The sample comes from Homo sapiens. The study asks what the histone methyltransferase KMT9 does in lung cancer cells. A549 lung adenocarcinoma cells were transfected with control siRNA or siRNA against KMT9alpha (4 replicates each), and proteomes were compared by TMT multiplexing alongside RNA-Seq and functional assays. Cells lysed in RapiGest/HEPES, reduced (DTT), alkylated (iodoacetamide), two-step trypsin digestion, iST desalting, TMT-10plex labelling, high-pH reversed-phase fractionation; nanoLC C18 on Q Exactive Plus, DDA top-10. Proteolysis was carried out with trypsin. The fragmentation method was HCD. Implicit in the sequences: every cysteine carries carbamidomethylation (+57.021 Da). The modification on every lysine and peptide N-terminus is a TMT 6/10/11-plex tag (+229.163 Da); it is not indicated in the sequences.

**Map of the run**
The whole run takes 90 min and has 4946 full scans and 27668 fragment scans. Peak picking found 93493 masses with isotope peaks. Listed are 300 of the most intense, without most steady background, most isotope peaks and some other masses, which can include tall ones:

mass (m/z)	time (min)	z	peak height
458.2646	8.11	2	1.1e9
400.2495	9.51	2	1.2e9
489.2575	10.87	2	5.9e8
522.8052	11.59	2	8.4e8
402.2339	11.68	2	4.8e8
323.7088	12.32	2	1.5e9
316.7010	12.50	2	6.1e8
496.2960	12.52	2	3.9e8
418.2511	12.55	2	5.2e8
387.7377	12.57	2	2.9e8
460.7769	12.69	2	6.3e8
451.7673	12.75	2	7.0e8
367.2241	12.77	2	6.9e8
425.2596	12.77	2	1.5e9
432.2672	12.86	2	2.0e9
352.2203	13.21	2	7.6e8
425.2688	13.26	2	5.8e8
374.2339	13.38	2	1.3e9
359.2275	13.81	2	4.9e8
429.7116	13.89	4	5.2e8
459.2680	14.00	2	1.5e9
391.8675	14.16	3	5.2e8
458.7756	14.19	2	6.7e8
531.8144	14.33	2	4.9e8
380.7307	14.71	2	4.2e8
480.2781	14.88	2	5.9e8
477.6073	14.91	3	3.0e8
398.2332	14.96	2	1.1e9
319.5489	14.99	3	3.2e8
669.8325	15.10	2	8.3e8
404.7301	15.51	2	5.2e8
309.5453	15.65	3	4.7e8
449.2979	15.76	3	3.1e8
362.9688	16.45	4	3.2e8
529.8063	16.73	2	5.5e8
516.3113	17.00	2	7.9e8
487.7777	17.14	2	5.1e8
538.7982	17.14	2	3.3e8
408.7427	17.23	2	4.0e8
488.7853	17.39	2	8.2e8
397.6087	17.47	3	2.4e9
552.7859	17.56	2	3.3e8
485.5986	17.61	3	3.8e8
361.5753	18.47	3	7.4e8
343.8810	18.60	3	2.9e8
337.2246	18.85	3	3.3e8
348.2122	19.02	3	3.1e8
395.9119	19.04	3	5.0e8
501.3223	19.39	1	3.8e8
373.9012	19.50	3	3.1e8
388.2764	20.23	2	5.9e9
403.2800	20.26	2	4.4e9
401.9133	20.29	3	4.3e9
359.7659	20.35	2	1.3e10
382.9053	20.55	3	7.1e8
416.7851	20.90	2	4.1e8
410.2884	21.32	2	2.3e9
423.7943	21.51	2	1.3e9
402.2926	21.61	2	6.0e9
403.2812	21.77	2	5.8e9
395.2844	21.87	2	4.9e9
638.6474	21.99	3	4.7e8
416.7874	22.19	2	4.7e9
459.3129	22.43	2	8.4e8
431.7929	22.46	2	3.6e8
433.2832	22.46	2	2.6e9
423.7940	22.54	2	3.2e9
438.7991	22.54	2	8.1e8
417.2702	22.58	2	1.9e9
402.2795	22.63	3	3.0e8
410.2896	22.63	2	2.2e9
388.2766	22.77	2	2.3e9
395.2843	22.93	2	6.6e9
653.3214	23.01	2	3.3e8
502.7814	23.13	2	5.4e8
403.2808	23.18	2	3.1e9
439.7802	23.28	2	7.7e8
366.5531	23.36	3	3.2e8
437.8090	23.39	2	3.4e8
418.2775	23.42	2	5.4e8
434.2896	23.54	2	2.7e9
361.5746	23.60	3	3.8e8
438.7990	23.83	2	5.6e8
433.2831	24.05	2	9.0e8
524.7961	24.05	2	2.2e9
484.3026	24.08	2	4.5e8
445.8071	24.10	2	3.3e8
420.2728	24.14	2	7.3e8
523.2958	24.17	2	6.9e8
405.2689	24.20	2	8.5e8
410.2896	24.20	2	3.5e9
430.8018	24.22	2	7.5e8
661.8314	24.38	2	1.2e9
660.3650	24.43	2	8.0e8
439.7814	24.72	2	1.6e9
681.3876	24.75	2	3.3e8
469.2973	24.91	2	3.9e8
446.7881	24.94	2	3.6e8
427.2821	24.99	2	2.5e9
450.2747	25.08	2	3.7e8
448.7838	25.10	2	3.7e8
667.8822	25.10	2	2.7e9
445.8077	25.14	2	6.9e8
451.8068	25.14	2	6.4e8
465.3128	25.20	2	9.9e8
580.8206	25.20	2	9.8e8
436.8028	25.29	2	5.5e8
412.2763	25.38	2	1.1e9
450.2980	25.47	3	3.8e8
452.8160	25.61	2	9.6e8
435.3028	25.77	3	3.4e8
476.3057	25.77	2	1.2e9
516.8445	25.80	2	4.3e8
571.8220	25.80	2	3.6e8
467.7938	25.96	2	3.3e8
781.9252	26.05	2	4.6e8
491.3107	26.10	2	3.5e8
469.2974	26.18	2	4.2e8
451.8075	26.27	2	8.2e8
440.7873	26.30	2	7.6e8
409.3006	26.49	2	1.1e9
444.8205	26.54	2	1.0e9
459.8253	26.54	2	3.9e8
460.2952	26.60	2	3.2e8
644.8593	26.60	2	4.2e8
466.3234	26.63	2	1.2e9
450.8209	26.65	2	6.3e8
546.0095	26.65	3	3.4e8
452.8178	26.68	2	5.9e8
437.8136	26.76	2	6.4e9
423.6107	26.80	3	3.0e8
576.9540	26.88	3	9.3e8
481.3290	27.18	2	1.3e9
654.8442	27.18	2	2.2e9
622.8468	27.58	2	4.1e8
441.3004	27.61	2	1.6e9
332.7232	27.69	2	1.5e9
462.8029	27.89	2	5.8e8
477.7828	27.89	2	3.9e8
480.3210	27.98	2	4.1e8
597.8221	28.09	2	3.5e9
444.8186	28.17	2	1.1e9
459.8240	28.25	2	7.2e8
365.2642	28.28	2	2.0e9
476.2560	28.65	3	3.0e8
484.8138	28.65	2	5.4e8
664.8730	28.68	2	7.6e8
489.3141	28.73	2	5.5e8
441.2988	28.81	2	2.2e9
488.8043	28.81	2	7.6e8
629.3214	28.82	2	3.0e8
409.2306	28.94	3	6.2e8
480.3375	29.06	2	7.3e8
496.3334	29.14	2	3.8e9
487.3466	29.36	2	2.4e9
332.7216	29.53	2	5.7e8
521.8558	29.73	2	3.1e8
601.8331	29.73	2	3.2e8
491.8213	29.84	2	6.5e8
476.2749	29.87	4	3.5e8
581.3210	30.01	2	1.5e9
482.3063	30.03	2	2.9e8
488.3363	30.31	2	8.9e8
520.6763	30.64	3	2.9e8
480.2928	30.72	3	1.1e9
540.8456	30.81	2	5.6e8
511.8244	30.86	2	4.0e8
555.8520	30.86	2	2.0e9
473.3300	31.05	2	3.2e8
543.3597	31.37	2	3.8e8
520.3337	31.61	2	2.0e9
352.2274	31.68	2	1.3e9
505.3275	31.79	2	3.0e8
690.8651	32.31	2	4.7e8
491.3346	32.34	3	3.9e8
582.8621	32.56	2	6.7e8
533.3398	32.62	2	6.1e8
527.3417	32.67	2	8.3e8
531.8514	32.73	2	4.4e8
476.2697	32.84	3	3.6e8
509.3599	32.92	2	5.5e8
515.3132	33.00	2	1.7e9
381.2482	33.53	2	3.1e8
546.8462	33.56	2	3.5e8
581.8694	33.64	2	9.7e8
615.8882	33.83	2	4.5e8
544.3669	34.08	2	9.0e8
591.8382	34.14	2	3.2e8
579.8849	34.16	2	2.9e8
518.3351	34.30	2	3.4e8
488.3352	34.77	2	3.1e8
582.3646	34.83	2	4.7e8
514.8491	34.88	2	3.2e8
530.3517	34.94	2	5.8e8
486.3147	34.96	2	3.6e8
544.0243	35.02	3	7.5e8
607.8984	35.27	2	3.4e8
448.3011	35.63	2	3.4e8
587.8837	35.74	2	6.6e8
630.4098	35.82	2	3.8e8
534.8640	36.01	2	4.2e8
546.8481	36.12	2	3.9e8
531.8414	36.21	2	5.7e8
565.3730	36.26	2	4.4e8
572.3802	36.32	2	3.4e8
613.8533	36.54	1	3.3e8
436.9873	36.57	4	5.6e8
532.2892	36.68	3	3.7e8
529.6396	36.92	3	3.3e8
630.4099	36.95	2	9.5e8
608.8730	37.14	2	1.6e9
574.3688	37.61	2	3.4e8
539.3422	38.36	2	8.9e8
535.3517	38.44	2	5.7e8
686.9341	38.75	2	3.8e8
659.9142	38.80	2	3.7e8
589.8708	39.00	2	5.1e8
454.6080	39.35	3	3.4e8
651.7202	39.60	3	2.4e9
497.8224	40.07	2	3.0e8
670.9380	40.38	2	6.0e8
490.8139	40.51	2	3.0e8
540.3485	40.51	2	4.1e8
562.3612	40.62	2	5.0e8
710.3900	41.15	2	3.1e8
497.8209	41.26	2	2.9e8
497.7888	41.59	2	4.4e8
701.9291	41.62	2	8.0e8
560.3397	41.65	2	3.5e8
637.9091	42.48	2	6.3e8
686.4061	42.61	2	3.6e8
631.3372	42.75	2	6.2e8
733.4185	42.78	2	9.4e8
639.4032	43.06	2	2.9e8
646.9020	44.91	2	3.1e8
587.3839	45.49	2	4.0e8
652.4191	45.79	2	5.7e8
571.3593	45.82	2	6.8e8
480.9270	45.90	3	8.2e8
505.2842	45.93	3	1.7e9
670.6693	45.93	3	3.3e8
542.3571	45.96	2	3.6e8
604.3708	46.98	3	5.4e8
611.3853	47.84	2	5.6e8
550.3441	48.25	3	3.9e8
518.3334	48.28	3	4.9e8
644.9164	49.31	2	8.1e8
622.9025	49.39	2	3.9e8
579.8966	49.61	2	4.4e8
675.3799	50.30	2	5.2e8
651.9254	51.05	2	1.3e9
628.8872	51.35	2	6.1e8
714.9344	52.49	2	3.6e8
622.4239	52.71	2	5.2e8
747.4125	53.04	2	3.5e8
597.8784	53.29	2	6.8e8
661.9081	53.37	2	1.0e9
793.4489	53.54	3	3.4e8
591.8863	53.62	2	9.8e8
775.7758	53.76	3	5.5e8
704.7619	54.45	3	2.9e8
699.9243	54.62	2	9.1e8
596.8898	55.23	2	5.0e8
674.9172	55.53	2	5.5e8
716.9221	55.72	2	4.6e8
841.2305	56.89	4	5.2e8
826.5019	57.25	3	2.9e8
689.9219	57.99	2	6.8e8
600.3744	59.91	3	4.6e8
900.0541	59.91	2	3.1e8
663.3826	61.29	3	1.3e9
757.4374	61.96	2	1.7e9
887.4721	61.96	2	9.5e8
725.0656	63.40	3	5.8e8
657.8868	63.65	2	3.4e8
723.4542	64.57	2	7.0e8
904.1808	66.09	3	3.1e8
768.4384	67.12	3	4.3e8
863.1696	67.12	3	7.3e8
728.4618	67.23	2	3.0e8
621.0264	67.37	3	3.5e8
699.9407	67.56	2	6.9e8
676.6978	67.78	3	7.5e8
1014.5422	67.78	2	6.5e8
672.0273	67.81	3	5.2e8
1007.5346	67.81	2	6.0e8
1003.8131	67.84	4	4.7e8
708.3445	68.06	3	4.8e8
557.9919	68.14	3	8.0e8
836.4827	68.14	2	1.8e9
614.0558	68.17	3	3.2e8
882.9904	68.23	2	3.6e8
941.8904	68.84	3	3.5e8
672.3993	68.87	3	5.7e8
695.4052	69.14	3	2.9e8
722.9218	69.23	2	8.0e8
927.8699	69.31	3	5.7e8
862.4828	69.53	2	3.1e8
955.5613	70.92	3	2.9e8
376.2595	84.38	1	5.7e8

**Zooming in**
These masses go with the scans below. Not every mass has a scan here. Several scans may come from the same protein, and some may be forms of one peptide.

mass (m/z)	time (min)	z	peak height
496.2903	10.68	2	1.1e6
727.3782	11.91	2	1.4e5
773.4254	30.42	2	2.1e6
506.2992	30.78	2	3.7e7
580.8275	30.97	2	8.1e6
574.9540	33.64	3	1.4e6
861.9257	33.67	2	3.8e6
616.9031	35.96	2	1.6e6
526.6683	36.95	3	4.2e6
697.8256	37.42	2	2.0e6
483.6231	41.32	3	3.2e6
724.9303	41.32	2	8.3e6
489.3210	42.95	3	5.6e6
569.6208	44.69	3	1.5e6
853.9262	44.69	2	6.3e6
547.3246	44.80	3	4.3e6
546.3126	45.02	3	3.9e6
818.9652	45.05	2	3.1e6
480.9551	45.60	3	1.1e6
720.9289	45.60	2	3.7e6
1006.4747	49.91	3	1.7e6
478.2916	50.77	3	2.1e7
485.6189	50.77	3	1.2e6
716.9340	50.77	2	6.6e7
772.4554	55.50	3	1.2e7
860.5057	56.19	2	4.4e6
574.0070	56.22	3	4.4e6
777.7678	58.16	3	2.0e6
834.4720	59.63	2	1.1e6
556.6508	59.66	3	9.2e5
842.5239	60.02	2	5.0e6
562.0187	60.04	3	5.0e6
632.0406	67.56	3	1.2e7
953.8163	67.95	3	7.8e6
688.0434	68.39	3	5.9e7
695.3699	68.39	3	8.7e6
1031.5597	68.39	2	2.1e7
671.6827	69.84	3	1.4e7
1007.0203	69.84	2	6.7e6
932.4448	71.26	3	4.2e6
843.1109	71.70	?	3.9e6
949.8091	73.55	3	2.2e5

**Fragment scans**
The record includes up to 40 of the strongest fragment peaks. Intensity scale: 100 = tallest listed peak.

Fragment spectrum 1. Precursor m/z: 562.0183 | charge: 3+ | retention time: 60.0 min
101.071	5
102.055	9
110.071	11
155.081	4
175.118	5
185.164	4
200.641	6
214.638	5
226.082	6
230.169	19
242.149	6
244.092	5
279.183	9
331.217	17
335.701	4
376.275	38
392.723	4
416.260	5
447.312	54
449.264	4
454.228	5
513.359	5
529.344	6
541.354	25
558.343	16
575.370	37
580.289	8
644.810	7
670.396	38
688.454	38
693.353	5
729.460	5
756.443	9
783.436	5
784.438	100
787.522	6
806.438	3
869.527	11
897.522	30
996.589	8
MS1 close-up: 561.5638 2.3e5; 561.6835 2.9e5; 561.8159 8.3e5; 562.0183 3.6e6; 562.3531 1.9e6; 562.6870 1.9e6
Fragment matches: 376.28 (y1) | 447.31 (y2) | 575.37 (y3) | 688.45 (y4) | 787.52 (y5) | 331.22 (b1) | 541.35 (b3) | 670.40 (b4) | 784.44 (b5) | 897.52 (b6) | 996.59 (b7) | 558.34 (y3-NH3) | 513.36 (a3) | 756.44 (a5) | 869.53 (a6) | 226.08 (int. EN-H2O) | 242.15 (int. LQ) | 244.09 (int. EN) | 454.23 (int. PLEN) | 101.07 (Imm-Q) | 102.06 (Imm-E) | 230.17 (whole tag)
Call: TPLENLVLQAK
Confidence in the match: secure
Protein: ATP-dependent RNA helicase DHX30 (DHX30, Q7L2E3)

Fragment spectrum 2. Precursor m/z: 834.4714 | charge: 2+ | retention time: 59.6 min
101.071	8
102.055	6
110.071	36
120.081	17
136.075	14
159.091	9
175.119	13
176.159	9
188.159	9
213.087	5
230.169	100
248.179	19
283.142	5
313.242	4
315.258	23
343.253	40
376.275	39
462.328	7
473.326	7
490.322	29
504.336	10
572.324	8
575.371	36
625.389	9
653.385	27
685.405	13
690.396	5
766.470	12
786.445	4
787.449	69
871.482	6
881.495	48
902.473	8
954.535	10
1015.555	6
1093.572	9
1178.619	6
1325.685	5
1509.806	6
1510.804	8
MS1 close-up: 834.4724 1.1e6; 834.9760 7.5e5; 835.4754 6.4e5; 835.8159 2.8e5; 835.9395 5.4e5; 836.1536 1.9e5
Fragment matches: 376.28 (y1) | 504.34 (y2) | 575.37 (y3) | 690.40 (y4) | 787.45 (y5) | 902.47 (y6) | 1015.56 (y7) | 1178.62 (y8) | 1325.69 (y9) | 343.25 (b1) | 490.32 (b2) | 653.39 (b3) | 766.47 (b4) | 881.50 (b5) | 1093.57 (b7) | 315.26 (a1) | 462.33 (a2) | 625.39 (a3) | 213.09 (int. DP) | 101.07 (Imm-Q) | 120.08 (Imm-F) | 136.08 (Imm-Y) | 230.17 (whole tag)
Call: LFYLDPDAQK
Confidence in the match: secure
Protein: Dedicator of cytokinesis protein 9 (DOCK9, Q9BZ29)

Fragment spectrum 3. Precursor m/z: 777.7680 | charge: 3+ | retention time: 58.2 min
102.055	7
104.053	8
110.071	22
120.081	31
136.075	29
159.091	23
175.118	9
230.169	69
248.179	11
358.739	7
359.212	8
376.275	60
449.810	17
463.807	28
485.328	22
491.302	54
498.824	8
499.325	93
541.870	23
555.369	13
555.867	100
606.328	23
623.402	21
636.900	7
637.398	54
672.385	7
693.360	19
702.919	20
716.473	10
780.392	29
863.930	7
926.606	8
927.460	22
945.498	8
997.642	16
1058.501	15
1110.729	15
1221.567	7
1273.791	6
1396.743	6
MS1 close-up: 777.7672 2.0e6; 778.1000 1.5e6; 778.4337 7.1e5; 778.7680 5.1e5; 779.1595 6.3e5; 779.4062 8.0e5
Fragment matches: 376.28 (y1) | 491.30 (y2) | 606.33 (y3) | 693.36 (y4) | 780.39 (y5) | 927.46 (y6) | 1058.50 (y7) | 1221.57 (y8) | 359.21 (b1) | 716.47 (b2) | 358.74 (b2 2+) | 926.61 (b4) | 463.81 (b4 2+) | 997.64 (b5) | 499.33 (b5 2+) | 1110.73 (b6) | 555.87 (b6 2+) | 1273.79 (b7) | 637.40 (b7 2+) | 702.92 (b8 2+) | 102.06 (Imm-E) | 104.05 (Imm-M) | 120.08 (Imm-F) | 136.08 (Imm-Y) | 230.17 (whole tag)
Call: EKPLALYMFSSN[+0.9840]DK
Confidence in the match: secure
Protein: Aldehyde dehydrogenase, dimeric NADP-preferring (ALDH3A1, P30838)

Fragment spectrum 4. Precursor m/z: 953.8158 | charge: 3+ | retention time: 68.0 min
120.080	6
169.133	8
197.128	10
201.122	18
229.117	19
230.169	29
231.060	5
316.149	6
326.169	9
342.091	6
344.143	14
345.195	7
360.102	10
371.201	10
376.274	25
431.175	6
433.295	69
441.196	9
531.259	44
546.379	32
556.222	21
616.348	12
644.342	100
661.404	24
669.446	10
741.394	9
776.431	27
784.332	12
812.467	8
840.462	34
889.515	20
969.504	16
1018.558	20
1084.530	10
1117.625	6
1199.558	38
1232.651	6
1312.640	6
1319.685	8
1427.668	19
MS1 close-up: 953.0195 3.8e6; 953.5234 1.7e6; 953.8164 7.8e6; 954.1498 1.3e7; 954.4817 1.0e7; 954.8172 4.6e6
Fragment matches: 376.27 (y1) | 433.30 (y2) | 546.38 (y3) | 661.40 (y4) | 776.43 (y5) | 889.52 (y6) | 1018.56 (y7) | 1117.63 (y8) | 1232.65 (y9) | 1319.69 (y10) | 345.20 (b1) | 531.26 (b3) | 644.34 (b4) | 741.39 (b5) | 840.46 (b6) | 969.50 (b7) | 1084.53 (b8) | 1199.56 (b9) | 1312.64 (b10) | 1427.67 (b11) | 616.35 (a4) | 812.47 (a6) | 169.13 (int. PV-CO) | 197.13 (int. PV) | 201.12 (int. LS) | 229.12 (int. VE) | 231.06 (int. DD) | 316.15 (int. DLS) | 326.17 (int. PVE) | 342.09 (int. EDD-H2O) | 344.14 (int. VED) | 360.10 (int. EDD) | 431.18 (int. DLSD) | 441.20 (int. PVED) | 556.22 (int. PVEDD) | 230.17 (whole tag)
Call: DGELPVEDDIDLSDVELDDLGK
Confidence in the match: secure
Protein: Protein disulfide-isomerase A6 (PDIA6, Q15084)

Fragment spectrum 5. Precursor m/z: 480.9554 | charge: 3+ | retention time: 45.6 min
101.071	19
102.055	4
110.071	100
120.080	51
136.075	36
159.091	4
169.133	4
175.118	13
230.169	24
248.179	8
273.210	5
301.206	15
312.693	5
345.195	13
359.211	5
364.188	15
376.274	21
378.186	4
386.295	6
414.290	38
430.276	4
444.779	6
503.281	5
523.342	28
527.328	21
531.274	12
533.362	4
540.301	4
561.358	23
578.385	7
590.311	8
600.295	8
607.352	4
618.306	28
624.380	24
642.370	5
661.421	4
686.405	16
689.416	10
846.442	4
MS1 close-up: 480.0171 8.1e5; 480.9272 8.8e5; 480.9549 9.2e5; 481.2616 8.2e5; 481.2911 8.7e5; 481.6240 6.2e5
Fragment matches: 175.12 (y1) | 430.28 (y4) | 527.33 (y5) | 624.38 (y6) | 312.69 (y6 2+) | 301.21 (b1) | 414.29 (b2) | 561.36 (b3) | 689.42 (b4) | 607.35 (y6-NH3) | 273.21 (a1) | 386.30 (a2) | 533.36 (a3) | 661.42 (a4) | 101.07 (Imm-Q) | 120.08 (Imm-F) | 230.17 (whole tag)
Call: AIFQQPPVGVR
Confidence in the match: secure
Protein: ATP-dependent RNA helicase DHX30 (DHX30, Q7L2E3)

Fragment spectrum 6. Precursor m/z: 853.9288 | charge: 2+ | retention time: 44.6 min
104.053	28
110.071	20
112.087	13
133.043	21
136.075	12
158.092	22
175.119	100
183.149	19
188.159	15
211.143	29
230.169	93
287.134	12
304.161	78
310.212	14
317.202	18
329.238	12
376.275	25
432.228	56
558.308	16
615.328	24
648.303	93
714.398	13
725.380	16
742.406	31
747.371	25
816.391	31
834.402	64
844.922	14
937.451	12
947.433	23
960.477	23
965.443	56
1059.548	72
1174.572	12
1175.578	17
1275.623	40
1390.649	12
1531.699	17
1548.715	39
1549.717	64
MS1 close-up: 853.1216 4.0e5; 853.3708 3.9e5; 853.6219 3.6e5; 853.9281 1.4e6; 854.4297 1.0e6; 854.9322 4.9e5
Fragment matches: 175.12 (y1) | 304.16 (y2) | 742.41 (y6) | 960.48 (y8) | 1059.55 (y9) | 1174.57 (y10) | 1275.62 (y11) | 1390.65 (y12) | 317.20 (b1) | 432.23 (b2) | 648.30 (b4) | 747.37 (b5) | 834.40 (b6) | 965.44 (b7) | 1175.58 (b9) | 158.09 (y1-NH3) | 287.13 (y2-NH3) | 725.38 (y6-NH3) | 816.39 (b6-H2O) | 947.43 (b7-H2O) | 937.45 (a7) | 844.92 (prec-H2O 2+) | 183.15 (int. PL-CO) | 211.14 (int. PL) | 310.21 (int. PLV) | 104.05 (Imm-M) | 112.09 (Imm-R-NH3) | 230.17 (whole tag)
Call: SDTDVSMPLVEER
Confidence in the match: secure
Protein: Queuosine 5'-phosphate N-glycosylase/hydrolase (QNG1, Q5T6V5)

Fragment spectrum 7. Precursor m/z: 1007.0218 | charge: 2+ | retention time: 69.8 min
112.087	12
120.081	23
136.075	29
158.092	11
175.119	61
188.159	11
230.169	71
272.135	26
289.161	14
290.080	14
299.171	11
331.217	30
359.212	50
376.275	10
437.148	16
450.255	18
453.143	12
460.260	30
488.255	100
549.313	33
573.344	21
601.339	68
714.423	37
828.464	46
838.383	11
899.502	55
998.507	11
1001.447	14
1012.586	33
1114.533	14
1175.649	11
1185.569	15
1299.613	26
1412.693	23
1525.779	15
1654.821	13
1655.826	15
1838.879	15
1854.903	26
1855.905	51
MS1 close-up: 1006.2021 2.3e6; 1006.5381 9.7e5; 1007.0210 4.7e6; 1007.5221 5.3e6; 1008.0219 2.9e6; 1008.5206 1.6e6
Fragment matches: 175.12 (y1) | 289.16 (y2) | 549.31 (y4) | 838.38 (y6) | 1001.45 (y7) | 1114.53 (y8) | 1185.57 (y9) | 1299.61 (y10) | 1412.69 (y11) | 1525.78 (y12) | 1654.82 (y13) | 359.21 (b1) | 488.26 (b2) | 601.34 (b3) | 714.42 (b4) | 828.46 (b5) | 899.50 (b6) | 1012.59 (b7) | 1175.65 (b8) | 158.09 (y1-NH3) | 272.14 (y2-NH3) | 331.22 (a1) | 460.26 (a2) | 573.34 (a3) | 998.51 (prec-NH3 2+) | 290.08 (int. CE) | 299.17 (int. LNA) | 437.15 (int. CEF) | 453.14 (int. YCE) | 112.09 (Imm-R-NH3) | 120.08 (Imm-F) | 136.08 (Imm-Y) | 230.17 (whole tag) | 1655.83 (y13 13C)
Call: EELLNALYCEFINR
Confidence in the match: secure
Protein: Transcription elongation factor SPT6 (SUPT6H, Q7KZ85)

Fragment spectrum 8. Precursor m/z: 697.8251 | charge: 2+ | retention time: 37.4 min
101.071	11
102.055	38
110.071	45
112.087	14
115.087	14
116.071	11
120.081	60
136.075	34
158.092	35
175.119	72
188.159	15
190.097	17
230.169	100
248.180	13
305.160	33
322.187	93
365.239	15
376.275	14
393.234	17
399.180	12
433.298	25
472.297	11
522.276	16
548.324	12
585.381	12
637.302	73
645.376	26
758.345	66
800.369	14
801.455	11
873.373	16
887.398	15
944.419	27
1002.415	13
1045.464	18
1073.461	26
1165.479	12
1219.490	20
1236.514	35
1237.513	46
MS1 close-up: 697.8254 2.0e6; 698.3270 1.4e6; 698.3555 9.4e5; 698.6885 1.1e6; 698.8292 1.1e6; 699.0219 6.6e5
Fragment matches: 175.12 (y1) | 322.19 (y2) | 758.35 (y6) | 873.37 (y7) | 1002.42 (y8) | 393.23 (b1) | 522.28 (b2) | 637.30 (b3) | 800.37 (b4) | 887.40 (b5) | 944.42 (b6) | 1073.46 (b7) | 158.09 (y1-NH3) | 305.16 (y2-NH3) | 365.24 (a1) | 1045.46 (a7) | 102.06 (Imm-E) | 112.09 (Imm-R-NH3) | 120.08 (Imm-F) | 136.08 (Imm-Y) | 230.17 (whole tag)
Call: YEDYSGEFR
Confidence in the match: secure
Protein: Dedicator of cytokinesis protein 9 (DOCK9, Q9BZ29)

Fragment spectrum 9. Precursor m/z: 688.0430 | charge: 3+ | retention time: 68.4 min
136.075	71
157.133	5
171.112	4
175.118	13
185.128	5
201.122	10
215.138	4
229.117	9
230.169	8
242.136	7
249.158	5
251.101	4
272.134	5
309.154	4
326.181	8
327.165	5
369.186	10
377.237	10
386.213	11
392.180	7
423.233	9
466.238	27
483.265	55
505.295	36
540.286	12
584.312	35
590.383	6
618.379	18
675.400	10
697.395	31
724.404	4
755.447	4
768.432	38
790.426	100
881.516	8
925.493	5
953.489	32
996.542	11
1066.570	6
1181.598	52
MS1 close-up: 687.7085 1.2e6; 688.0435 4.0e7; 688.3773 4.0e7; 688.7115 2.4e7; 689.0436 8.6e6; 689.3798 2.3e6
Fragment matches: 175.12 (y1) | 386.21 (y3) | 483.27 (y4) | 242.14 (y4 2+) | 584.31 (y5) | 697.40 (y6) | 768.43 (y7) | 881.52 (y8) | 996.54 (y9) | 377.24 (b1) | 505.30 (b2) | 618.38 (b3) | 675.40 (b4) | 790.43 (b5) | 953.49 (b6) | 1066.57 (b7) | 1181.60 (b8) | 272.13 (y2-NH3) | 369.19 (y3-NH3) | 466.24 (y4-NH3) | 590.38 (a3) | 925.49 (a6) | 157.13 (int. IA-CO) | 171.11 (int. IG) | 185.13 (int. IA) | 201.12 (int. LD-CO) | 215.14 (int. IT) | 229.12 (int. LD) | 309.15 (int. PPN) | 392.18 (int. DYL) | 136.08 (Imm-Y) | 230.17 (whole tag)
Call: FQIGDYLDIAITPPNR
Confidence in the match: secure
Protein: Histone deacetylase complex subunit SAP18 (SAP18, O00422)

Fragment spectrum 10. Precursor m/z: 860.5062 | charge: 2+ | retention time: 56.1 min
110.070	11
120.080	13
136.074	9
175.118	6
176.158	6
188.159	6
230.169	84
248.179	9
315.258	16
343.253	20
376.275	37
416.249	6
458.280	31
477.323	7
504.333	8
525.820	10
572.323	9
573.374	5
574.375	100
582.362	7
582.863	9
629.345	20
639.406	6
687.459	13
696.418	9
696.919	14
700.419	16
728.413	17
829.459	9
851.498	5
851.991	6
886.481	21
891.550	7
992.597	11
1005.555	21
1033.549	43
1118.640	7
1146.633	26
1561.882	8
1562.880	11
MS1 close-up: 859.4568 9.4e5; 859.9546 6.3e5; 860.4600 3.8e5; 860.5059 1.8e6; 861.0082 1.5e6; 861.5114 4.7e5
Fragment matches: 376.28 (y1) | 477.32 (y2) | 574.38 (y3) | 687.46 (y4) | 891.55 (y6) | 992.60 (y7) | 343.25 (b1) | 458.28 (b2) | 572.32 (b3) | 629.35 (b4) | 728.41 (b5) | 829.46 (b6) | 886.48 (b7) | 1033.55 (b8) | 1146.63 (b9) | 315.26 (a1) | 700.42 (a5) | 1005.56 (a8) | 1118.64 (a9) | 851.50 (prec-H2O 2+) | 851.99 (prec-NH3 2+) | 120.08 (Imm-F) | 230.17 (whole tag)
Call: LDNGVTGFIPTK
Confidence in the match: secure
Protein: Transcription elongation factor SPT6 (SUPT6H, Q7KZ85)

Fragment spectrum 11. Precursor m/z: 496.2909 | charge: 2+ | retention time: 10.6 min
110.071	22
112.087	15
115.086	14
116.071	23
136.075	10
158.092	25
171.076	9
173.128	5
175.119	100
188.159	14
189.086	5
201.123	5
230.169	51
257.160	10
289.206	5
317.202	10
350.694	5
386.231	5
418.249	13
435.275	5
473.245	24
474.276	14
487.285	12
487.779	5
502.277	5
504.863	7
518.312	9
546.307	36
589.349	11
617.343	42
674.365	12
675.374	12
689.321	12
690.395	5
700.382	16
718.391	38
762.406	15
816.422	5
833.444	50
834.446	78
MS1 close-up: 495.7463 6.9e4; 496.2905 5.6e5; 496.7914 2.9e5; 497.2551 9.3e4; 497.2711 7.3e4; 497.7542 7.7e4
Fragment matches: 175.12 (y1) | 675.37 (y6) | 317.20 (b1) | 418.25 (b2) | 546.31 (b3) | 617.34 (b4) | 718.39 (b5) | 158.09 (y1-NH3) | 257.16 (y2-NH3) | 700.38 (b5-H2O) | 289.21 (a1) | 518.31 (a3) | 589.35 (a4) | 690.40 (a5) | 487.29 (prec-H2O 2+) | 487.78 (prec-NH3 2+) | 173.13 (int. TV-CO) | 201.12 (int. TV) | 112.09 (Imm-R-NH3) | 230.17 (whole tag)
Call: STQATVR
Confidence in the match: secure
Protein: Atlastin-3 (ATL3, Q6DD88)

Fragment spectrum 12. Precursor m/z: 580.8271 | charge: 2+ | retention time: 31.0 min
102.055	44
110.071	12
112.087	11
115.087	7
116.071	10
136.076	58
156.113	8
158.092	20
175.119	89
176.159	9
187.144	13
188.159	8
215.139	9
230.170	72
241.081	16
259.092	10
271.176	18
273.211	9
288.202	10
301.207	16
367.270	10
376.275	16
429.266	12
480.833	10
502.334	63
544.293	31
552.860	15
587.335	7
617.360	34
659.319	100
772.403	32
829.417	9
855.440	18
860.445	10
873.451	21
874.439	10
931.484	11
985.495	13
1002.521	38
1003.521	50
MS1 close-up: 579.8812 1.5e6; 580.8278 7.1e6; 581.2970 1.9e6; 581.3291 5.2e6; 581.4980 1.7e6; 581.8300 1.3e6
Fragment matches: 175.12 (y1) | 288.20 (y2) | 502.33 (y4) | 617.36 (y5) | 860.45 (y7) | 301.21 (b1) | 429.27 (b2) | 544.29 (b3) | 659.32 (b4) | 772.40 (b5) | 873.45 (b6) | 158.09 (y1-NH3) | 271.18 (y2-NH3) | 855.44 (b6-H2O) | 273.21 (a1) | 187.14 (int. LT-CO) | 215.14 (int. LT) | 112.09 (Imm-R-NH3) | 230.17 (whole tag)
Call: AQDDLTLR
Confidence in the match: secure
Protein: RelA-associated inhibitor (PPP1R13L, Q8WUF5)

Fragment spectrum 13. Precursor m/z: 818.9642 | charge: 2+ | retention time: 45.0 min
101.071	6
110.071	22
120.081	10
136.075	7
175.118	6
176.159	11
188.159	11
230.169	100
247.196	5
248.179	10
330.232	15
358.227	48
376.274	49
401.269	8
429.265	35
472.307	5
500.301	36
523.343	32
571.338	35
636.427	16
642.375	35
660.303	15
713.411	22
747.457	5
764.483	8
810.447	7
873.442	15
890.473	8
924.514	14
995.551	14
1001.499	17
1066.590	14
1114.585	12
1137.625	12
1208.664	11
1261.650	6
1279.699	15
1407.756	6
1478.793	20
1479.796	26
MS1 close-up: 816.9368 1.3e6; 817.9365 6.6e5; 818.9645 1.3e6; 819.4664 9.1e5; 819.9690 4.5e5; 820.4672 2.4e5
Fragment matches: 376.27 (y1) | 523.34 (y2) | 636.43 (y3) | 764.48 (y4) | 924.51 (y5) | 995.55 (y6) | 1066.59 (y7) | 1137.63 (y8) | 1208.66 (y9) | 1279.70 (y10) | 358.23 (b1) | 429.27 (b2) | 500.30 (b3) | 571.34 (b4) | 642.38 (b5) | 713.41 (b6) | 873.44 (b7) | 1001.50 (b8) | 1114.59 (b9) | 1261.65 (b10) | 747.46 (y4-NH3) | 330.23 (a1) | 401.27 (a2) | 472.31 (a3) | 810.45 (prec-NH3 2+) | 101.07 (Imm-Q) | 120.08 (Imm-F) | 230.17 (whole tag)
Call: QAAAAACQLFK
Confidence in the match: secure
Protein: ATP-dependent RNA helicase DHX30 (DHX30, Q7L2E3)

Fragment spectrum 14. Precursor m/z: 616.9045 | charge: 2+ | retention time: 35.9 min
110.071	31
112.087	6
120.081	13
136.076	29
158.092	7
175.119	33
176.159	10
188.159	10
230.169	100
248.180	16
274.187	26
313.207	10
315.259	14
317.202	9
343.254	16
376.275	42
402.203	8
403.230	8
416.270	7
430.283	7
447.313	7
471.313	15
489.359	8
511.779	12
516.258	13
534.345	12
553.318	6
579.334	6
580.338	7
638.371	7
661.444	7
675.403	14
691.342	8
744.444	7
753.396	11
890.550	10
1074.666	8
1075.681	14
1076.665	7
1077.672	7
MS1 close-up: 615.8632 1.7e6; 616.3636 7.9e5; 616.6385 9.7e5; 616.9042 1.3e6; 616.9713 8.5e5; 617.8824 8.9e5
Fragment matches: 376.28 (y1) | 489.36 (y2) | 661.44 (y4) | 890.55 (y6) | 343.25 (b1) | 744.44 (b5) | 315.26 (a1) | 230.17 (whole tag)
Call: ITQTALK
Confidence in the match: uncertain
Not ruled out: LGTAATIK [uncertain]
Another sequence also explains some of the peaks.
Protein: Lysophosphatidylcholine acyltransferase 2 (LPCAT2, Q7L5N7), if the peptide is right

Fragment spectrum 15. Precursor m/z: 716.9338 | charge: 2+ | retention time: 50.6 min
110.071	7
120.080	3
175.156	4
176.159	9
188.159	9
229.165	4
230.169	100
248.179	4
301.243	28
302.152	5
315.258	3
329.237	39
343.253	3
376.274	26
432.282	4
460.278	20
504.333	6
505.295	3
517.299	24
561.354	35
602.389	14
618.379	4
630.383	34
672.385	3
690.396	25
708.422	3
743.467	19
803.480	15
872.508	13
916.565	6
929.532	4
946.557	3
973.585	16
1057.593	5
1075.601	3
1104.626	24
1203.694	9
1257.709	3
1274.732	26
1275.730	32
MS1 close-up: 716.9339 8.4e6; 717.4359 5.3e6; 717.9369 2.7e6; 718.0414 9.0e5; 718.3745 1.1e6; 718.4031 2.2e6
Fragment matches: 376.27 (y1) | 504.33 (y2) | 561.35 (y3) | 690.40 (y4) | 803.48 (y5) | 916.57 (y6) | 973.59 (y7) | 1104.63 (y8) | 329.24 (b1) | 460.28 (b2) | 517.30 (b3) | 630.38 (b4) | 743.47 (b5) | 872.51 (b6) | 929.53 (b7) | 1057.59 (b8) | 672.39 (y4-H2O) | 301.24 (a1) | 432.28 (a2) | 602.39 (a4) | 708.42 (prec-NH3 2+) | 302.15 (int. MGL) | 230.17 (whole tag)
Call: VMGLIEGQK
Confidence in the match: secure
Protein: Aldehyde dehydrogenase, dimeric NADP-preferring (ALDH3A1, P30838)

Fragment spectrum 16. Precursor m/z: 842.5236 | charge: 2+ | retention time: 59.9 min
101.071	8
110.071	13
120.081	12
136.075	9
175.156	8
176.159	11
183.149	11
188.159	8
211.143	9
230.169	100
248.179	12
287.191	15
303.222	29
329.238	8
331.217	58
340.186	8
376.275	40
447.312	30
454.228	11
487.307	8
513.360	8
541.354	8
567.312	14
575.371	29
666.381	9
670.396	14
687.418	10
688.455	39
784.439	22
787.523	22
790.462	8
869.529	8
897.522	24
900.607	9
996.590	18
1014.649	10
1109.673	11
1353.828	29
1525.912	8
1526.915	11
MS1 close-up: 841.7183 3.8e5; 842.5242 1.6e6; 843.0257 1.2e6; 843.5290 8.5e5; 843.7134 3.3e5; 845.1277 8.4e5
The same neutral mass as scan 1, in a different charge state and at about the same time. Shared peaks include scan 1's b5, b6, b7, y1, y2, y3, y4 and y5.
Fragment matches: 376.28 (y1) | 447.31 (y2) | 575.37 (y3) | 688.46 (y4) | 787.52 (y5) | 900.61 (y6) | 1014.65 (y7) | 1353.83 (y10) | 331.22 (b1) | 541.35 (b3) | 670.40 (b4) | 784.44 (b5) | 897.52 (b6) | 996.59 (b7) | 1109.67 (b8) | 303.22 (a1) | 513.36 (a3) | 869.53 (a6) | 183.15 (int. PL-CO) | 211.14 (int. PL) | 340.19 (int. PLE) | 454.23 (int. PLEN) | 567.31 (int. PLENL) | 666.38 (int. PLENLV) | 101.07 (Imm-Q) | 230.17 (whole tag)
Call: TPLENLVLQAK
Confidence in the match: secure
Protein: ATP-dependent RNA helicase DHX30 (DHX30, Q7L2E3)

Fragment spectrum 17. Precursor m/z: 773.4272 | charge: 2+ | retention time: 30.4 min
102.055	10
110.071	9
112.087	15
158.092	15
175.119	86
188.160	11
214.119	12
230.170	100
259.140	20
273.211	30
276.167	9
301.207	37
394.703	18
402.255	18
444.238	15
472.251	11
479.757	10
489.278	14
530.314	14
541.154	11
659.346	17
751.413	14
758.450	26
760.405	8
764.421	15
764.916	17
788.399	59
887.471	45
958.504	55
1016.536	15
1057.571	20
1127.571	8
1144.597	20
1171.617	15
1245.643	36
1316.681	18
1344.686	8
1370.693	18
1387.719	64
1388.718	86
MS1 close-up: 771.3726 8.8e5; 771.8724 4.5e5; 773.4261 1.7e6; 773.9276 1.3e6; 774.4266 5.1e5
Fragment matches: 175.12 (y1) | 276.17 (y2) | 489.28 (y4) | 758.45 (y7) | 1016.54 (y9) | 1144.60 (y10) | 1245.64 (y11) | 301.21 (b1) | 402.26 (b2) | 530.31 (b3) | 788.40 (b5) | 887.47 (b6) | 958.50 (b7) | 1057.57 (b8) | 1171.62 (b9) | 158.09 (y1-NH3) | 259.14 (y2-NH3) | 472.25 (y4-NH3) | 1127.57 (y10-NH3) | 273.21 (a1) | 760.41 (a5) | 764.42 (prec-H2O 2+) | 764.92 (prec-NH3 2+) | 214.12 (int. VN) | 102.06 (Imm-E) | 112.09 (Imm-R-NH3) | 230.17 (whole tag)
Call: ATQEEVAVNVTR
Confidence in the match: secure
Protein: Dedicator of cytokinesis protein 9 (DOCK9, Q9BZ29)

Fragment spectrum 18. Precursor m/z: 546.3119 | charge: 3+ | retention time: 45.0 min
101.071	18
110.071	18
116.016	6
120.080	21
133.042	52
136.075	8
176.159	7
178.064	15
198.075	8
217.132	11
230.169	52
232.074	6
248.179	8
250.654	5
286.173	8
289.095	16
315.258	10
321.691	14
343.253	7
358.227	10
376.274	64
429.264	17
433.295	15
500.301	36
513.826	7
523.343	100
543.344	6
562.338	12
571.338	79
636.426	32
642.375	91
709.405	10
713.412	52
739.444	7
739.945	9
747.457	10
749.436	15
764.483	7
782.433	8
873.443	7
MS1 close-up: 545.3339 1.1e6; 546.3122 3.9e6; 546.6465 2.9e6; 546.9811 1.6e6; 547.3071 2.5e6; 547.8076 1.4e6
The same neutral mass as scan 13, in a different charge state and at about the same time. Shared peaks include scan 13's b4, b5, b6, b7, y1, y2, y3 and y4.
Fragment matches: 376.27 (y1) | 523.34 (y2) | 636.43 (y3) | 764.48 (y4) | 358.23 (b1) | 429.26 (b2) | 500.30 (b3) | 571.34 (b4) | 642.38 (b5) | 713.41 (b6) | 873.44 (b7) | 747.46 (y4-NH3) | 543.34 (a4) | 232.07 (int. AC) | 289.10 (int. CQ) | 101.07 (Imm-Q) | 120.08 (Imm-F) | 133.04 (Imm-C(cam)) | 230.17 (whole tag)
Call: QAAAAACQLFK
Confidence in the match: secure
Protein: ATP-dependent RNA helicase DHX30 (DHX30, Q7L2E3)

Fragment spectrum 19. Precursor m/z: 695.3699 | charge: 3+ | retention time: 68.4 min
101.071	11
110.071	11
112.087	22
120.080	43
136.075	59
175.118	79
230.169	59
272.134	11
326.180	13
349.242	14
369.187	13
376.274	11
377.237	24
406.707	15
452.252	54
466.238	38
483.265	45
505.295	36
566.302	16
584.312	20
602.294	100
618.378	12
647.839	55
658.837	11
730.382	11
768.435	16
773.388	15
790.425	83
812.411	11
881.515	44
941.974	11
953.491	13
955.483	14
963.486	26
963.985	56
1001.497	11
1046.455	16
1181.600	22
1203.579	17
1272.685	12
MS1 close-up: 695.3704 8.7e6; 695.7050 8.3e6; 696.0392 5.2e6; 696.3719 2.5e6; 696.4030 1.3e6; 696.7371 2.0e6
Relative to scan 9, this peptide measures about 21.98 Da heavier. Shared peaks include scan 9's b1, b2, b3, y1, y4, y5, y7 and y8. Shifted by that mass: scan 9's b5 to 812.41, b8 to 1203.58.
Fragment matches: 175.12 (y1) | 483.27 (y4) | 584.31 (y5) | 768.44 (y7) | 881.52 (y8) | 1272.69 (y11) | 377.24 (b1) | 505.30 (b2) | 618.38 (b3) | 812.41 (b5) | 1203.58 (b8) | 272.13 (y2-NH3) | 369.19 (y3-NH3) | 466.24 (y4-NH3) | 566.30 (y5-H2O) | 349.24 (a1) | 101.07 (Imm-Q) | 112.09 (Imm-R-NH3) | 120.08 (Imm-F) | 136.08 (Imm-Y) | 230.17 (whole tag)
Call: FQIGDYLDIAITPPNR, carrying a sodium ion in place of a proton (+21.982 Da) at an undetermined site
Confidence in the match: probable
Protein: Histone deacetylase complex subunit SAP18 (SAP18, O00422)

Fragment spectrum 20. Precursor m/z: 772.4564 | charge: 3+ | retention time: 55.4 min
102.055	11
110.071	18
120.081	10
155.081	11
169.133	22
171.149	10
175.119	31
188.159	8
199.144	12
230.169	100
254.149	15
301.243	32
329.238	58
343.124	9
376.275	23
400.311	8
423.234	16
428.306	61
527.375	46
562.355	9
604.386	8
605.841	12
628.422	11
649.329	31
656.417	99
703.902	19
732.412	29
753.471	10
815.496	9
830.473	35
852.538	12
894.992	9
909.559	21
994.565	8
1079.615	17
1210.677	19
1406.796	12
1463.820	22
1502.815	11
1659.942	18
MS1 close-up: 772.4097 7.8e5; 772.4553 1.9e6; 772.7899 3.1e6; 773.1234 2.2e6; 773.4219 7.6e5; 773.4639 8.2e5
Fragment matches: 175.12 (y1) | 423.23 (y3) | 649.33 (y5) | 1210.68 (y8) | 605.84 (y8 2+) | 1406.80 (y10) | 703.90 (y10 2+) | 1463.82 (y11) | 732.41 (y11 2+) | 1659.94 (y13) | 830.47 (y13 2+) | 894.99 (y14 2+) | 329.24 (b1) | 428.31 (b2) | 527.38 (b3) | 656.42 (b4) | 753.47 (b5) | 852.54 (b6) | 909.56 (b7) | 301.24 (a1) | 400.31 (a2) | 628.42 (a4) | 155.08 (int. GP) | 171.15 (int. VV-CO) | 199.14 (int. VV) | 254.15 (int. PVG) | 562.36 (int. GFK) | 102.06 (Imm-E) | 120.08 (Imm-F) | 230.17 (whole tag)
Call: VVVEPVGPVGFKPETFR
Confidence in the match: secure
Protein: Large ribosomal subunit protein mL37 (MRPL37, Q9BZE1)

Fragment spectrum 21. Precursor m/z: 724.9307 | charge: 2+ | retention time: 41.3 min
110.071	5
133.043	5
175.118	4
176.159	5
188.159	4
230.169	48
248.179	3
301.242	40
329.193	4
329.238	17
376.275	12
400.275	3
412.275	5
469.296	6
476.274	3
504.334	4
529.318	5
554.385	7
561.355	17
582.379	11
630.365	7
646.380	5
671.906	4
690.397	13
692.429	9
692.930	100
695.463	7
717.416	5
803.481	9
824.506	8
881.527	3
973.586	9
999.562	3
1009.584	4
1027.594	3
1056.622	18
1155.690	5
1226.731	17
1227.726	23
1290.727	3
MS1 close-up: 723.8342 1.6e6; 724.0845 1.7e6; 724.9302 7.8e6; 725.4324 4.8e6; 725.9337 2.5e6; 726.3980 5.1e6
Relative to scan 15, the neutral mass is about 15.99 Da heavier. The peaks in common include scan 15's b1, y1, y2, y3, y4, y5 and y7. Moved by the same mass: that scan's b2 to 476.27, b4 to 646.38.
Fragment matches: 376.28 (y1) | 504.33 (y2) | 561.36 (y3) | 690.40 (y4) | 803.48 (y5) | 973.59 (y7) | 329.24 (b1) | 476.27 (b2) | 646.38 (b4) | 1056.62 (y8-CH4SO) | 412.28 (b2-CH4SO) | 469.30 (b3-CH4SO) | 582.38 (b4-CH4SO) | 695.46 (b5-CH4SO) | 824.51 (b6-CH4SO) | 881.53 (b7-CH4SO) | 1009.58 (b8-CH4SO) | 301.24 (a1) | 692.93 (prec-CH4SO 2+) | 230.17 (whole tag)
Call: VM[+15.9949]GLIEGQK
Confidence in the match: secure
Protein: Aldehyde dehydrogenase, dimeric NADP-preferring (ALDH3A1, P30838)

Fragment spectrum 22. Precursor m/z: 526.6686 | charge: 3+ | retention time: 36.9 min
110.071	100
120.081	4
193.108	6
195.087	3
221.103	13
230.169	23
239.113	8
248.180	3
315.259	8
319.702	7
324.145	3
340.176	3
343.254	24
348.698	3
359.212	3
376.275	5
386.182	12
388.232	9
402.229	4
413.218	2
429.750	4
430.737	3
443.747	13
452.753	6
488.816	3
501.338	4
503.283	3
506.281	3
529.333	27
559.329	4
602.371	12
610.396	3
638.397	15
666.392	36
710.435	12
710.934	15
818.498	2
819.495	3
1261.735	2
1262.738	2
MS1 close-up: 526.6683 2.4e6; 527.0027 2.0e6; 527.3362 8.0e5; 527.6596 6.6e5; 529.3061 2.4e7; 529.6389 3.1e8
Fragment matches: 376.28 (y1) | 602.37 (y3) | 610.40 (y6 2+) | 359.21 (b1) | 506.28 (b2) | 488.82 (b4 2+) | 120.08 (Imm-F) | 230.17 (whole tag)
Call: EFLKPEK
Confidence in the match: probable
Protein: Prolyl 3-hydroxylase OGFOD1 (OGFOD1, Q8N543)

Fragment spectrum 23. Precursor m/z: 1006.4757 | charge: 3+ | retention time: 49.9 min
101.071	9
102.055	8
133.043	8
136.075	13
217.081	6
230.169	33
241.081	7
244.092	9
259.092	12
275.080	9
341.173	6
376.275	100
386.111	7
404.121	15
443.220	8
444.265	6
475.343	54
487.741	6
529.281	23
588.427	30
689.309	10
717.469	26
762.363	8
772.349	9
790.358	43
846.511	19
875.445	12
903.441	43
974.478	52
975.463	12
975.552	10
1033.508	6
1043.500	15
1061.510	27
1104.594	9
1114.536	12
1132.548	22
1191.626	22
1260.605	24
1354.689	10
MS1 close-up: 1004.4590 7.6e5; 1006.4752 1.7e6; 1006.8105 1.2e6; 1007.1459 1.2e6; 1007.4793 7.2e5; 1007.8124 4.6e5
Fragment matches: 376.28 (y1) | 475.34 (y2) | 588.43 (y3) | 717.47 (y4) | 846.51 (y5) | 975.55 (y6) | 1104.59 (y7) | 1191.63 (y8) | 1354.69 (y9) | 1114.54 (y17 2+) | 529.28 (b3) | 689.31 (b4) | 790.36 (b5) | 903.44 (b6) | 974.48 (b7) | 1061.51 (b8) | 1132.55 (b9) | 1260.61 (b10) | 772.35 (b5-H2O) | 1043.50 (b8-H2O) | 762.36 (a5) | 875.45 (a6) | 1033.51 (a8) | 217.08 (int. SE) | 241.08 (int. EE-H2O) | 244.09 (int. NE) | 259.09 (int. EE) | 275.08 (int. CN) | 386.11 (int. CNE-H2O) | 404.12 (int. CNE) | 101.07 (Imm-Q) | 102.06 (Imm-E) | 133.04 (Imm-C(cam)) | 136.08 (Imm-Y) | 230.17 (whole tag)
Call: PSDCTLASAQCNEYSEEEELVK
Confidence in the match: secure
Protein: ATP-dependent RNA helicase DHX30 (DHX30, Q7L2E3)

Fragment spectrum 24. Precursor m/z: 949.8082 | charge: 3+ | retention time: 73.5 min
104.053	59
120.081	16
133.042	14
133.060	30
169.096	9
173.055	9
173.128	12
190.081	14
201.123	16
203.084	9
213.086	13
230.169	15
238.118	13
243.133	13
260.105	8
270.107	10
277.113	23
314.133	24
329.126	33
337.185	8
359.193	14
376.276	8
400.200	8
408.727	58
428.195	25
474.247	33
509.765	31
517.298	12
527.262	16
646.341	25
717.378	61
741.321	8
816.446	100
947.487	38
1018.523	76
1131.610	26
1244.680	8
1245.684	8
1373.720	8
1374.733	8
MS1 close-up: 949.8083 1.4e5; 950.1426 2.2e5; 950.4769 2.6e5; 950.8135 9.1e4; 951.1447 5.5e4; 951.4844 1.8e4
Fragment matches: 133.06 (y1) | 190.08 (y2) | 277.11 (y3) | 517.30 (b3) | 646.34 (b4) | 717.38 (b5) | 816.45 (b6) | 947.49 (b7) | 1018.52 (b8) | 1131.61 (b9) | 1244.68 (b10) | 173.06 (y2-NH3) | 169.10 (int. PA) | 173.13 (int. SL-CO) | 201.12 (int. SL) | 203.08 (int. MA) | 213.09 (int. PD) | 243.13 (int. LE) | 260.11 (int. CV) | 314.13 (int. TPD) | 329.13 (int. PAC) | 428.20 (int. PACV) | 527.26 (int. PACVV) | 104.05 (Imm-M) | 133.04 (Imm-C(cam)) | 230.17 (whole tag) | 1245.68 (b10 13C)
Call: MGVEAVMALLEGTPDTPACVVSLSGN
Confidence in the match: probable
Protein: ATP-dependent 6-phosphofructokinase, muscle type (PFKM, P08237)

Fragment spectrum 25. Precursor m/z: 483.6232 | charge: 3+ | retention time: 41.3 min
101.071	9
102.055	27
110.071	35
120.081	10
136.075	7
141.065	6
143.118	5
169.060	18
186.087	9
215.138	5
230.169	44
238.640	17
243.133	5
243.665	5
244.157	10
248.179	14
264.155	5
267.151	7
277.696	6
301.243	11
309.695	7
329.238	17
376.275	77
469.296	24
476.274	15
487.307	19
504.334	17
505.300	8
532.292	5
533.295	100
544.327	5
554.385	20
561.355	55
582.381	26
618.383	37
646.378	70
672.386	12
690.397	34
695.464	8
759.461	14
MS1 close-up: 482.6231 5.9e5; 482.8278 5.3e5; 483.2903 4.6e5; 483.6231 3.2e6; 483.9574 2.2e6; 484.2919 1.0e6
Same neutral mass as scan 21, at another charge and at about the same time. Recurring here: scan 21's b1, b2, b4, y1, y2, y3 and y4.
Fragment matches: 376.28 (y1) | 504.33 (y2) | 561.36 (y3) | 690.40 (y4) | 329.24 (b1) | 476.27 (b2) | 533.30 (b3) | 646.38 (b4) | 759.46 (b5) | 244.16 (y2-NH3 2+) | 544.33 (y3-NH3) | 672.39 (y4-H2O) | 469.30 (b3-CH4SO) | 582.38 (b4-CH4SO) | 695.46 (b5-CH4SO) | 301.24 (a1) | 505.30 (a3) | 618.38 (a4) | 186.09 (int. GQ) | 215.14 (int. IE-CO) | 243.13 (int. IE) | 101.07 (Imm-Q) | 102.06 (Imm-E) | 230.17 (whole tag)
Call: VM[+15.9949]GLIEGQK
Confidence in the match: secure
Protein: Aldehyde dehydrogenase, dimeric NADP-preferring (ALDH3A1, P30838)

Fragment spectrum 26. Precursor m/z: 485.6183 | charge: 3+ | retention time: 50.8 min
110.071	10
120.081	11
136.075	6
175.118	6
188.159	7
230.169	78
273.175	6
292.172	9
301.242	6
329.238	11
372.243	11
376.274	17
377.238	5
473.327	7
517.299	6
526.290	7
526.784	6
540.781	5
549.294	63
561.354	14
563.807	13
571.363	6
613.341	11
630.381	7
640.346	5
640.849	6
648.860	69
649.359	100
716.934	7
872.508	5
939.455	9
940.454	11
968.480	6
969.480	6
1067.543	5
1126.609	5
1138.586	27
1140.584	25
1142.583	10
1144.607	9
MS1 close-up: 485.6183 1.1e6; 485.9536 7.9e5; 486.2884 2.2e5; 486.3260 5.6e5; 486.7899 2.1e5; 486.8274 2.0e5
Fragment matches: 376.27 (y1) | 561.35 (y3) | 1126.61 (y8) | 563.81 (y8 2+) | 329.24 (b1) | 517.30 (b3) | 630.38 (b4) | 301.24 (a1) | 230.17 (whole tag)
Call: VMGLIEGQK, carrying a sodium ion in place of a proton (+21.982 Da) at an undetermined site
Confidence in the match: uncertain
Protein: Aldehyde dehydrogenase, dimeric NADP-preferring (ALDH3A1, P30838), if the peptide is right

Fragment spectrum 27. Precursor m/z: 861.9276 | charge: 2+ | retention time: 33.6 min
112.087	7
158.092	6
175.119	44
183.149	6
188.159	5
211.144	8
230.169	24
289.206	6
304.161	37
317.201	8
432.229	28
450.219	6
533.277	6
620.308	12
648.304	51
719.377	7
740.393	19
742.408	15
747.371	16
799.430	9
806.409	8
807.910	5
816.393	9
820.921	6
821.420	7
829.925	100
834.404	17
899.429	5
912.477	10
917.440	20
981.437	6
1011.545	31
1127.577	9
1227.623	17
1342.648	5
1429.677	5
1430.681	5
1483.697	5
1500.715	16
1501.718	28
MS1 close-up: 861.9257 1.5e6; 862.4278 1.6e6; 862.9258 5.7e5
Against scan 6, the neutral mass is about 16.00 Da heavier. Shared peaks include scan 6's b1, b2, b4, b5, b6, y1, y2 and y6. Shifted by that mass: that scan's b7 to 981.44.
Fragment matches: 175.12 (y1) | 304.16 (y2) | 742.41 (y6) | 317.20 (b1) | 432.23 (b2) | 533.28 (b3) | 648.30 (b4) | 747.37 (b5) | 834.40 (b6) | 981.44 (b7) | 158.09 (y1-NH3) | 912.48 (y8-CH4SO) | 1011.55 (y9-CH4SO) | 1227.62 (y11-CH4SO) | 1342.65 (y12-CH4SO) | 816.39 (b6-H2O) | 917.44 (b7-CH4SO) | 1127.58 (b9-CH4SO) | 289.21 (a1) | 620.31 (a4) | 719.38 (a5) | 806.41 (a6) | 829.93 (prec-CH4SO 2+) | 112.09 (Imm-R-NH3) | 230.17 (whole tag)
Call: SDTDVSM[+15.9949]PLVEER
Confidence in the match: secure
Protein: Queuosine 5'-phosphate N-glycosylase/hydrolase (QNG1, Q5T6V5)

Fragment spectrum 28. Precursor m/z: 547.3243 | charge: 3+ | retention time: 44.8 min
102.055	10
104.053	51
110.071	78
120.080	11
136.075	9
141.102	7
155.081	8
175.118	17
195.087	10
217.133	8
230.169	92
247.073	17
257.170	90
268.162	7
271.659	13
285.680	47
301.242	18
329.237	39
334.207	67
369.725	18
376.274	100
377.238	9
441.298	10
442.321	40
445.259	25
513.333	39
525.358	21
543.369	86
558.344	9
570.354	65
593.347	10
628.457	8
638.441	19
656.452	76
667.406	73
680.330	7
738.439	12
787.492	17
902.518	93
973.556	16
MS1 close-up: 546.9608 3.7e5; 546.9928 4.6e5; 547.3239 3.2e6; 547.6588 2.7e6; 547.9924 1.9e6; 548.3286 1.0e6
Fragment matches: 376.27 (y1) | 513.33 (y2) | 257.17 (y2 2+) | 570.35 (y3) | 285.68 (y3 2+) | 667.41 (y4) | 334.21 (y4 2+) | 738.44 (y5) | 369.73 (y5 2+) | 329.24 (b1) | 442.32 (b2) | 543.37 (b3) | 656.45 (b4) | 787.49 (b5) | 902.52 (b6) | 973.56 (b7) | 525.36 (b3-H2O) | 638.44 (b4-H2O) | 301.24 (a1) | 628.46 (a4) | 155.08 (int. PG) | 195.09 (int. GH) | 247.07 (int. MD) | 104.05 (Imm-M) | 110.07 (Imm-H) | 230.17 (whole tag)
Call: VITLMDAPGHK
Confidence in the match: secure
Protein: HBS1-like protein (HBS1L, Q9Y450)

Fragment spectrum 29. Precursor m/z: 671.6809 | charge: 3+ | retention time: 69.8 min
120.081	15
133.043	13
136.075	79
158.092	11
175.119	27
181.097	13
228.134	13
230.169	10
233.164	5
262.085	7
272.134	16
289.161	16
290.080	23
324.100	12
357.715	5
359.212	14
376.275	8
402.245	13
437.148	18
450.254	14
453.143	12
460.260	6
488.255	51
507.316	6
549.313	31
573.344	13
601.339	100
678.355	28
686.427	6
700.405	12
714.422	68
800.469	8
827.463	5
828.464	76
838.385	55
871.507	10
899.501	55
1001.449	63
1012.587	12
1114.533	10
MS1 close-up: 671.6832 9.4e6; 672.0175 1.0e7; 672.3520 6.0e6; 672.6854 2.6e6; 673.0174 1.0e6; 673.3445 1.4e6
Same neutral mass as scan 7, at another charge and at about the same time. Shared peaks include that scan's b6, b7, y1, y2, y4, y6, y7 and y8.
Fragment matches: 175.12 (y1) | 289.16 (y2) | 402.25 (y3) | 549.31 (y4) | 678.36 (y5) | 838.39 (y6) | 1001.45 (y7) | 1114.53 (y8) | 359.21 (b1) | 488.26 (b2) | 601.34 (b3) | 714.42 (b4) | 828.46 (b5) | 899.50 (b6) | 1012.59 (b7) | 158.09 (y1-NH3) | 272.13 (y2-NH3) | 460.26 (a2) | 573.34 (a3) | 686.43 (a4) | 800.47 (a5) | 871.51 (a6) | 228.13 (int. LN) | 262.09 (int. CE-CO) | 290.08 (int. CE) | 324.10 (int. YC) | 437.15 (int. CEF) | 453.14 (int. YCE) | 120.08 (Imm-F) | 133.04 (Imm-C(cam)) | 136.08 (Imm-Y) | 230.17 (whole tag)
Call: EELLNALYCEFINR
Confidence in the match: secure
Protein: Transcription elongation factor SPT6 (SUPT6H, Q7KZ85)

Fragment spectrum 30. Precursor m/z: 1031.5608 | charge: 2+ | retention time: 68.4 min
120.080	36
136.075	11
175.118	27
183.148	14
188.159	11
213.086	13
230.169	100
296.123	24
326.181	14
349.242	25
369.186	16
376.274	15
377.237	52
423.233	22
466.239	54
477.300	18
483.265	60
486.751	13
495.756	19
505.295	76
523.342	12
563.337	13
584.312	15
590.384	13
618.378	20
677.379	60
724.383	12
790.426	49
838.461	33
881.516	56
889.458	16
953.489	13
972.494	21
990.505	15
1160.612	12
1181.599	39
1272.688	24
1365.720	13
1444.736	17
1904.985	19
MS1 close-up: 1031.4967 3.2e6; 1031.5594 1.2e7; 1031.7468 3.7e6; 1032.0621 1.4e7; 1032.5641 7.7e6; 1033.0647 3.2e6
Same neutral mass as scan 9, at another charge and at about the same time. The peaks in common include scan 9's b3, b5, b6, b8, y1, y4, y5 and y8.
Fragment matches: 175.12 (y1) | 483.27 (y4) | 584.31 (y5) | 881.52 (y8) | 1272.69 (y11) | 1444.74 (y13) | 377.24 (b1) | 505.30 (b2) | 618.38 (b3) | 790.43 (b5) | 953.49 (b6) | 1181.60 (b8) | 1365.72 (b10) | 369.19 (y3-NH3) | 466.24 (y4-NH3) | 349.24 (a1) | 477.30 (a2) | 590.38 (a3) | 120.08 (Imm-F) | 136.08 (Imm-Y) | 230.17 (whole tag)
Call: FQIGDYLDIAITPPNR
Confidence in the match: secure
Protein: Histone deacetylase complex subunit SAP18 (SAP18, O00422)

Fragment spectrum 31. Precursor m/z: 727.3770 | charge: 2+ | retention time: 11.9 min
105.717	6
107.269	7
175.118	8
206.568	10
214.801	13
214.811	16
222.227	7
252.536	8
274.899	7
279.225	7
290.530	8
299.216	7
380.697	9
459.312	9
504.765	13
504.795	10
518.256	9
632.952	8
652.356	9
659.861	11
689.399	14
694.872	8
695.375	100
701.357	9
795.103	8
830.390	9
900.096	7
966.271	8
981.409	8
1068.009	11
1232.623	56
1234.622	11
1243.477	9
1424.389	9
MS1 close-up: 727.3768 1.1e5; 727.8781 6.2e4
Fragment matches: none
Call: none found

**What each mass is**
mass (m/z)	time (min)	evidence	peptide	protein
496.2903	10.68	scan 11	STQATVR	ATL3
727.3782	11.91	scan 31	unknown	-
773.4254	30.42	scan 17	ATQEEVAVNVTR	DOCK9
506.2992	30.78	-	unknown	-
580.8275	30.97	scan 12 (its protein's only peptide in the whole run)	AQDDLTLR	PPP1R13L (rests on one peptide)
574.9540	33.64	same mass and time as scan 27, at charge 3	SDTDVSM[+15.9949]PLVEER	QNG1
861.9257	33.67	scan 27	SDTDVSM[+15.9949]PLVEER	QNG1
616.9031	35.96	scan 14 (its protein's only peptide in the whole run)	ITQTALK (uncertain)	LPCAT2, if the peptide is right (rests on one peptide)
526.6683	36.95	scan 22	EFLKPEK	OGFOD1
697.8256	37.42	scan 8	YEDYSGEFR	DOCK9
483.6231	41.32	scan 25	VM[+15.9949]GLIEGQK	ALDH3A1
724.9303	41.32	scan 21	VM[+15.9949]GLIEGQK	ALDH3A1
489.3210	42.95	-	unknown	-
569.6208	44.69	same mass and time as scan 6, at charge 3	SDTDVSMPLVEER	QNG1
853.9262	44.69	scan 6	SDTDVSMPLVEER	QNG1
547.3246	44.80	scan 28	VITLMDAPGHK	HBS1L
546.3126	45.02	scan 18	QAAAAACQLFK	DHX30
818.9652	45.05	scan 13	QAAAAACQLFK	DHX30
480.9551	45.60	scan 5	AIFQQPPVGVR	DHX30
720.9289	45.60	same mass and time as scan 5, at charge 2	AIFQQPPVGVR	DHX30
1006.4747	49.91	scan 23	PSDCTLASAQCNEYSEEEELVK	DHX30
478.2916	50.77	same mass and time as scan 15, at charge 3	VMGLIEGQK	ALDH3A1
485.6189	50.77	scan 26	VMGLIEGQK, carrying a sodium ion in place of a proton (+21.982 Da) at an undetermined site (only a guess)	ALDH3A1, if the peptide is right
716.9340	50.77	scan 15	VMGLIEGQK	ALDH3A1
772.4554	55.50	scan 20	VVVEPVGPVGFKPETFR	MRPL37
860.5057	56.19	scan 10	LDNGVTGFIPTK	SUPT6H
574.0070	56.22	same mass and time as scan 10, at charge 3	LDNGVTGFIPTK	SUPT6H
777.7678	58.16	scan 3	EKPLALYMFSSN[+0.9840]DK	ALDH3A1
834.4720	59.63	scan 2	LFYLDPDAQK	DOCK9
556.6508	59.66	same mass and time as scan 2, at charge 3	LFYLDPDAQK	DOCK9
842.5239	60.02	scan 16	TPLENLVLQAK	DHX30
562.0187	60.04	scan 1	TPLENLVLQAK	DHX30
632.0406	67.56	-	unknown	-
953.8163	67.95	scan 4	DGELPVEDDIDLSDVELDDLGK	PDIA6
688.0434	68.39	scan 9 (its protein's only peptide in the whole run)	FQIGDYLDIAITPPNR	SAP18 (rests on one peptide)
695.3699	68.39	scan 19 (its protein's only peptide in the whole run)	FQIGDYLDIAITPPNR + a sodium ion in place of a proton (+21.982 Da) (site open)	SAP18 (rests on one peptide)
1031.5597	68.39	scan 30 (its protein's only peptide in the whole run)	FQIGDYLDIAITPPNR	SAP18 (rests on one peptide)
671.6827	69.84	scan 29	EELLNALYCEFINR	SUPT6H
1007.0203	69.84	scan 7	EELLNALYCEFINR	SUPT6H
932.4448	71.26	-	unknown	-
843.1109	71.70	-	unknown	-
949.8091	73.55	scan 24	MGVEAVMALLEGTPDTPACVVSLSGN	PFKM

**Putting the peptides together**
- Scans 1, 5, 13, 16, 18 and 23: 4 peptides of ATP-dependent RNA helicase DHX30 (DHX30, Q7L2E3). These scans cover residues 112-122, 715-725, 814-824 and 995-1016 of its 1194 residues.
- Scans 2, 8 and 17: 3 peptides of Dedicator of cytokinesis protein 9 (DOCK9, Q9BZ29). These scans cover residues 128-136, 338-347 and 882-893 of its 2069 residues.
- Scans 3, 15, 21 and 25: 2 peptides of Aldehyde dehydrogenase, dimeric NADP-preferring (ALDH3A1, P30838). These scans cover residues 294-302 and 359-372 of its 453 residues. Scan 26 may belong here too.
- Scans 7, 10 and 29: 2 peptides of Transcription elongation factor SPT6 (SUPT6H, Q7KZ85). These scans cover residues 952-965 and 1232-1243 of its 1726 residues.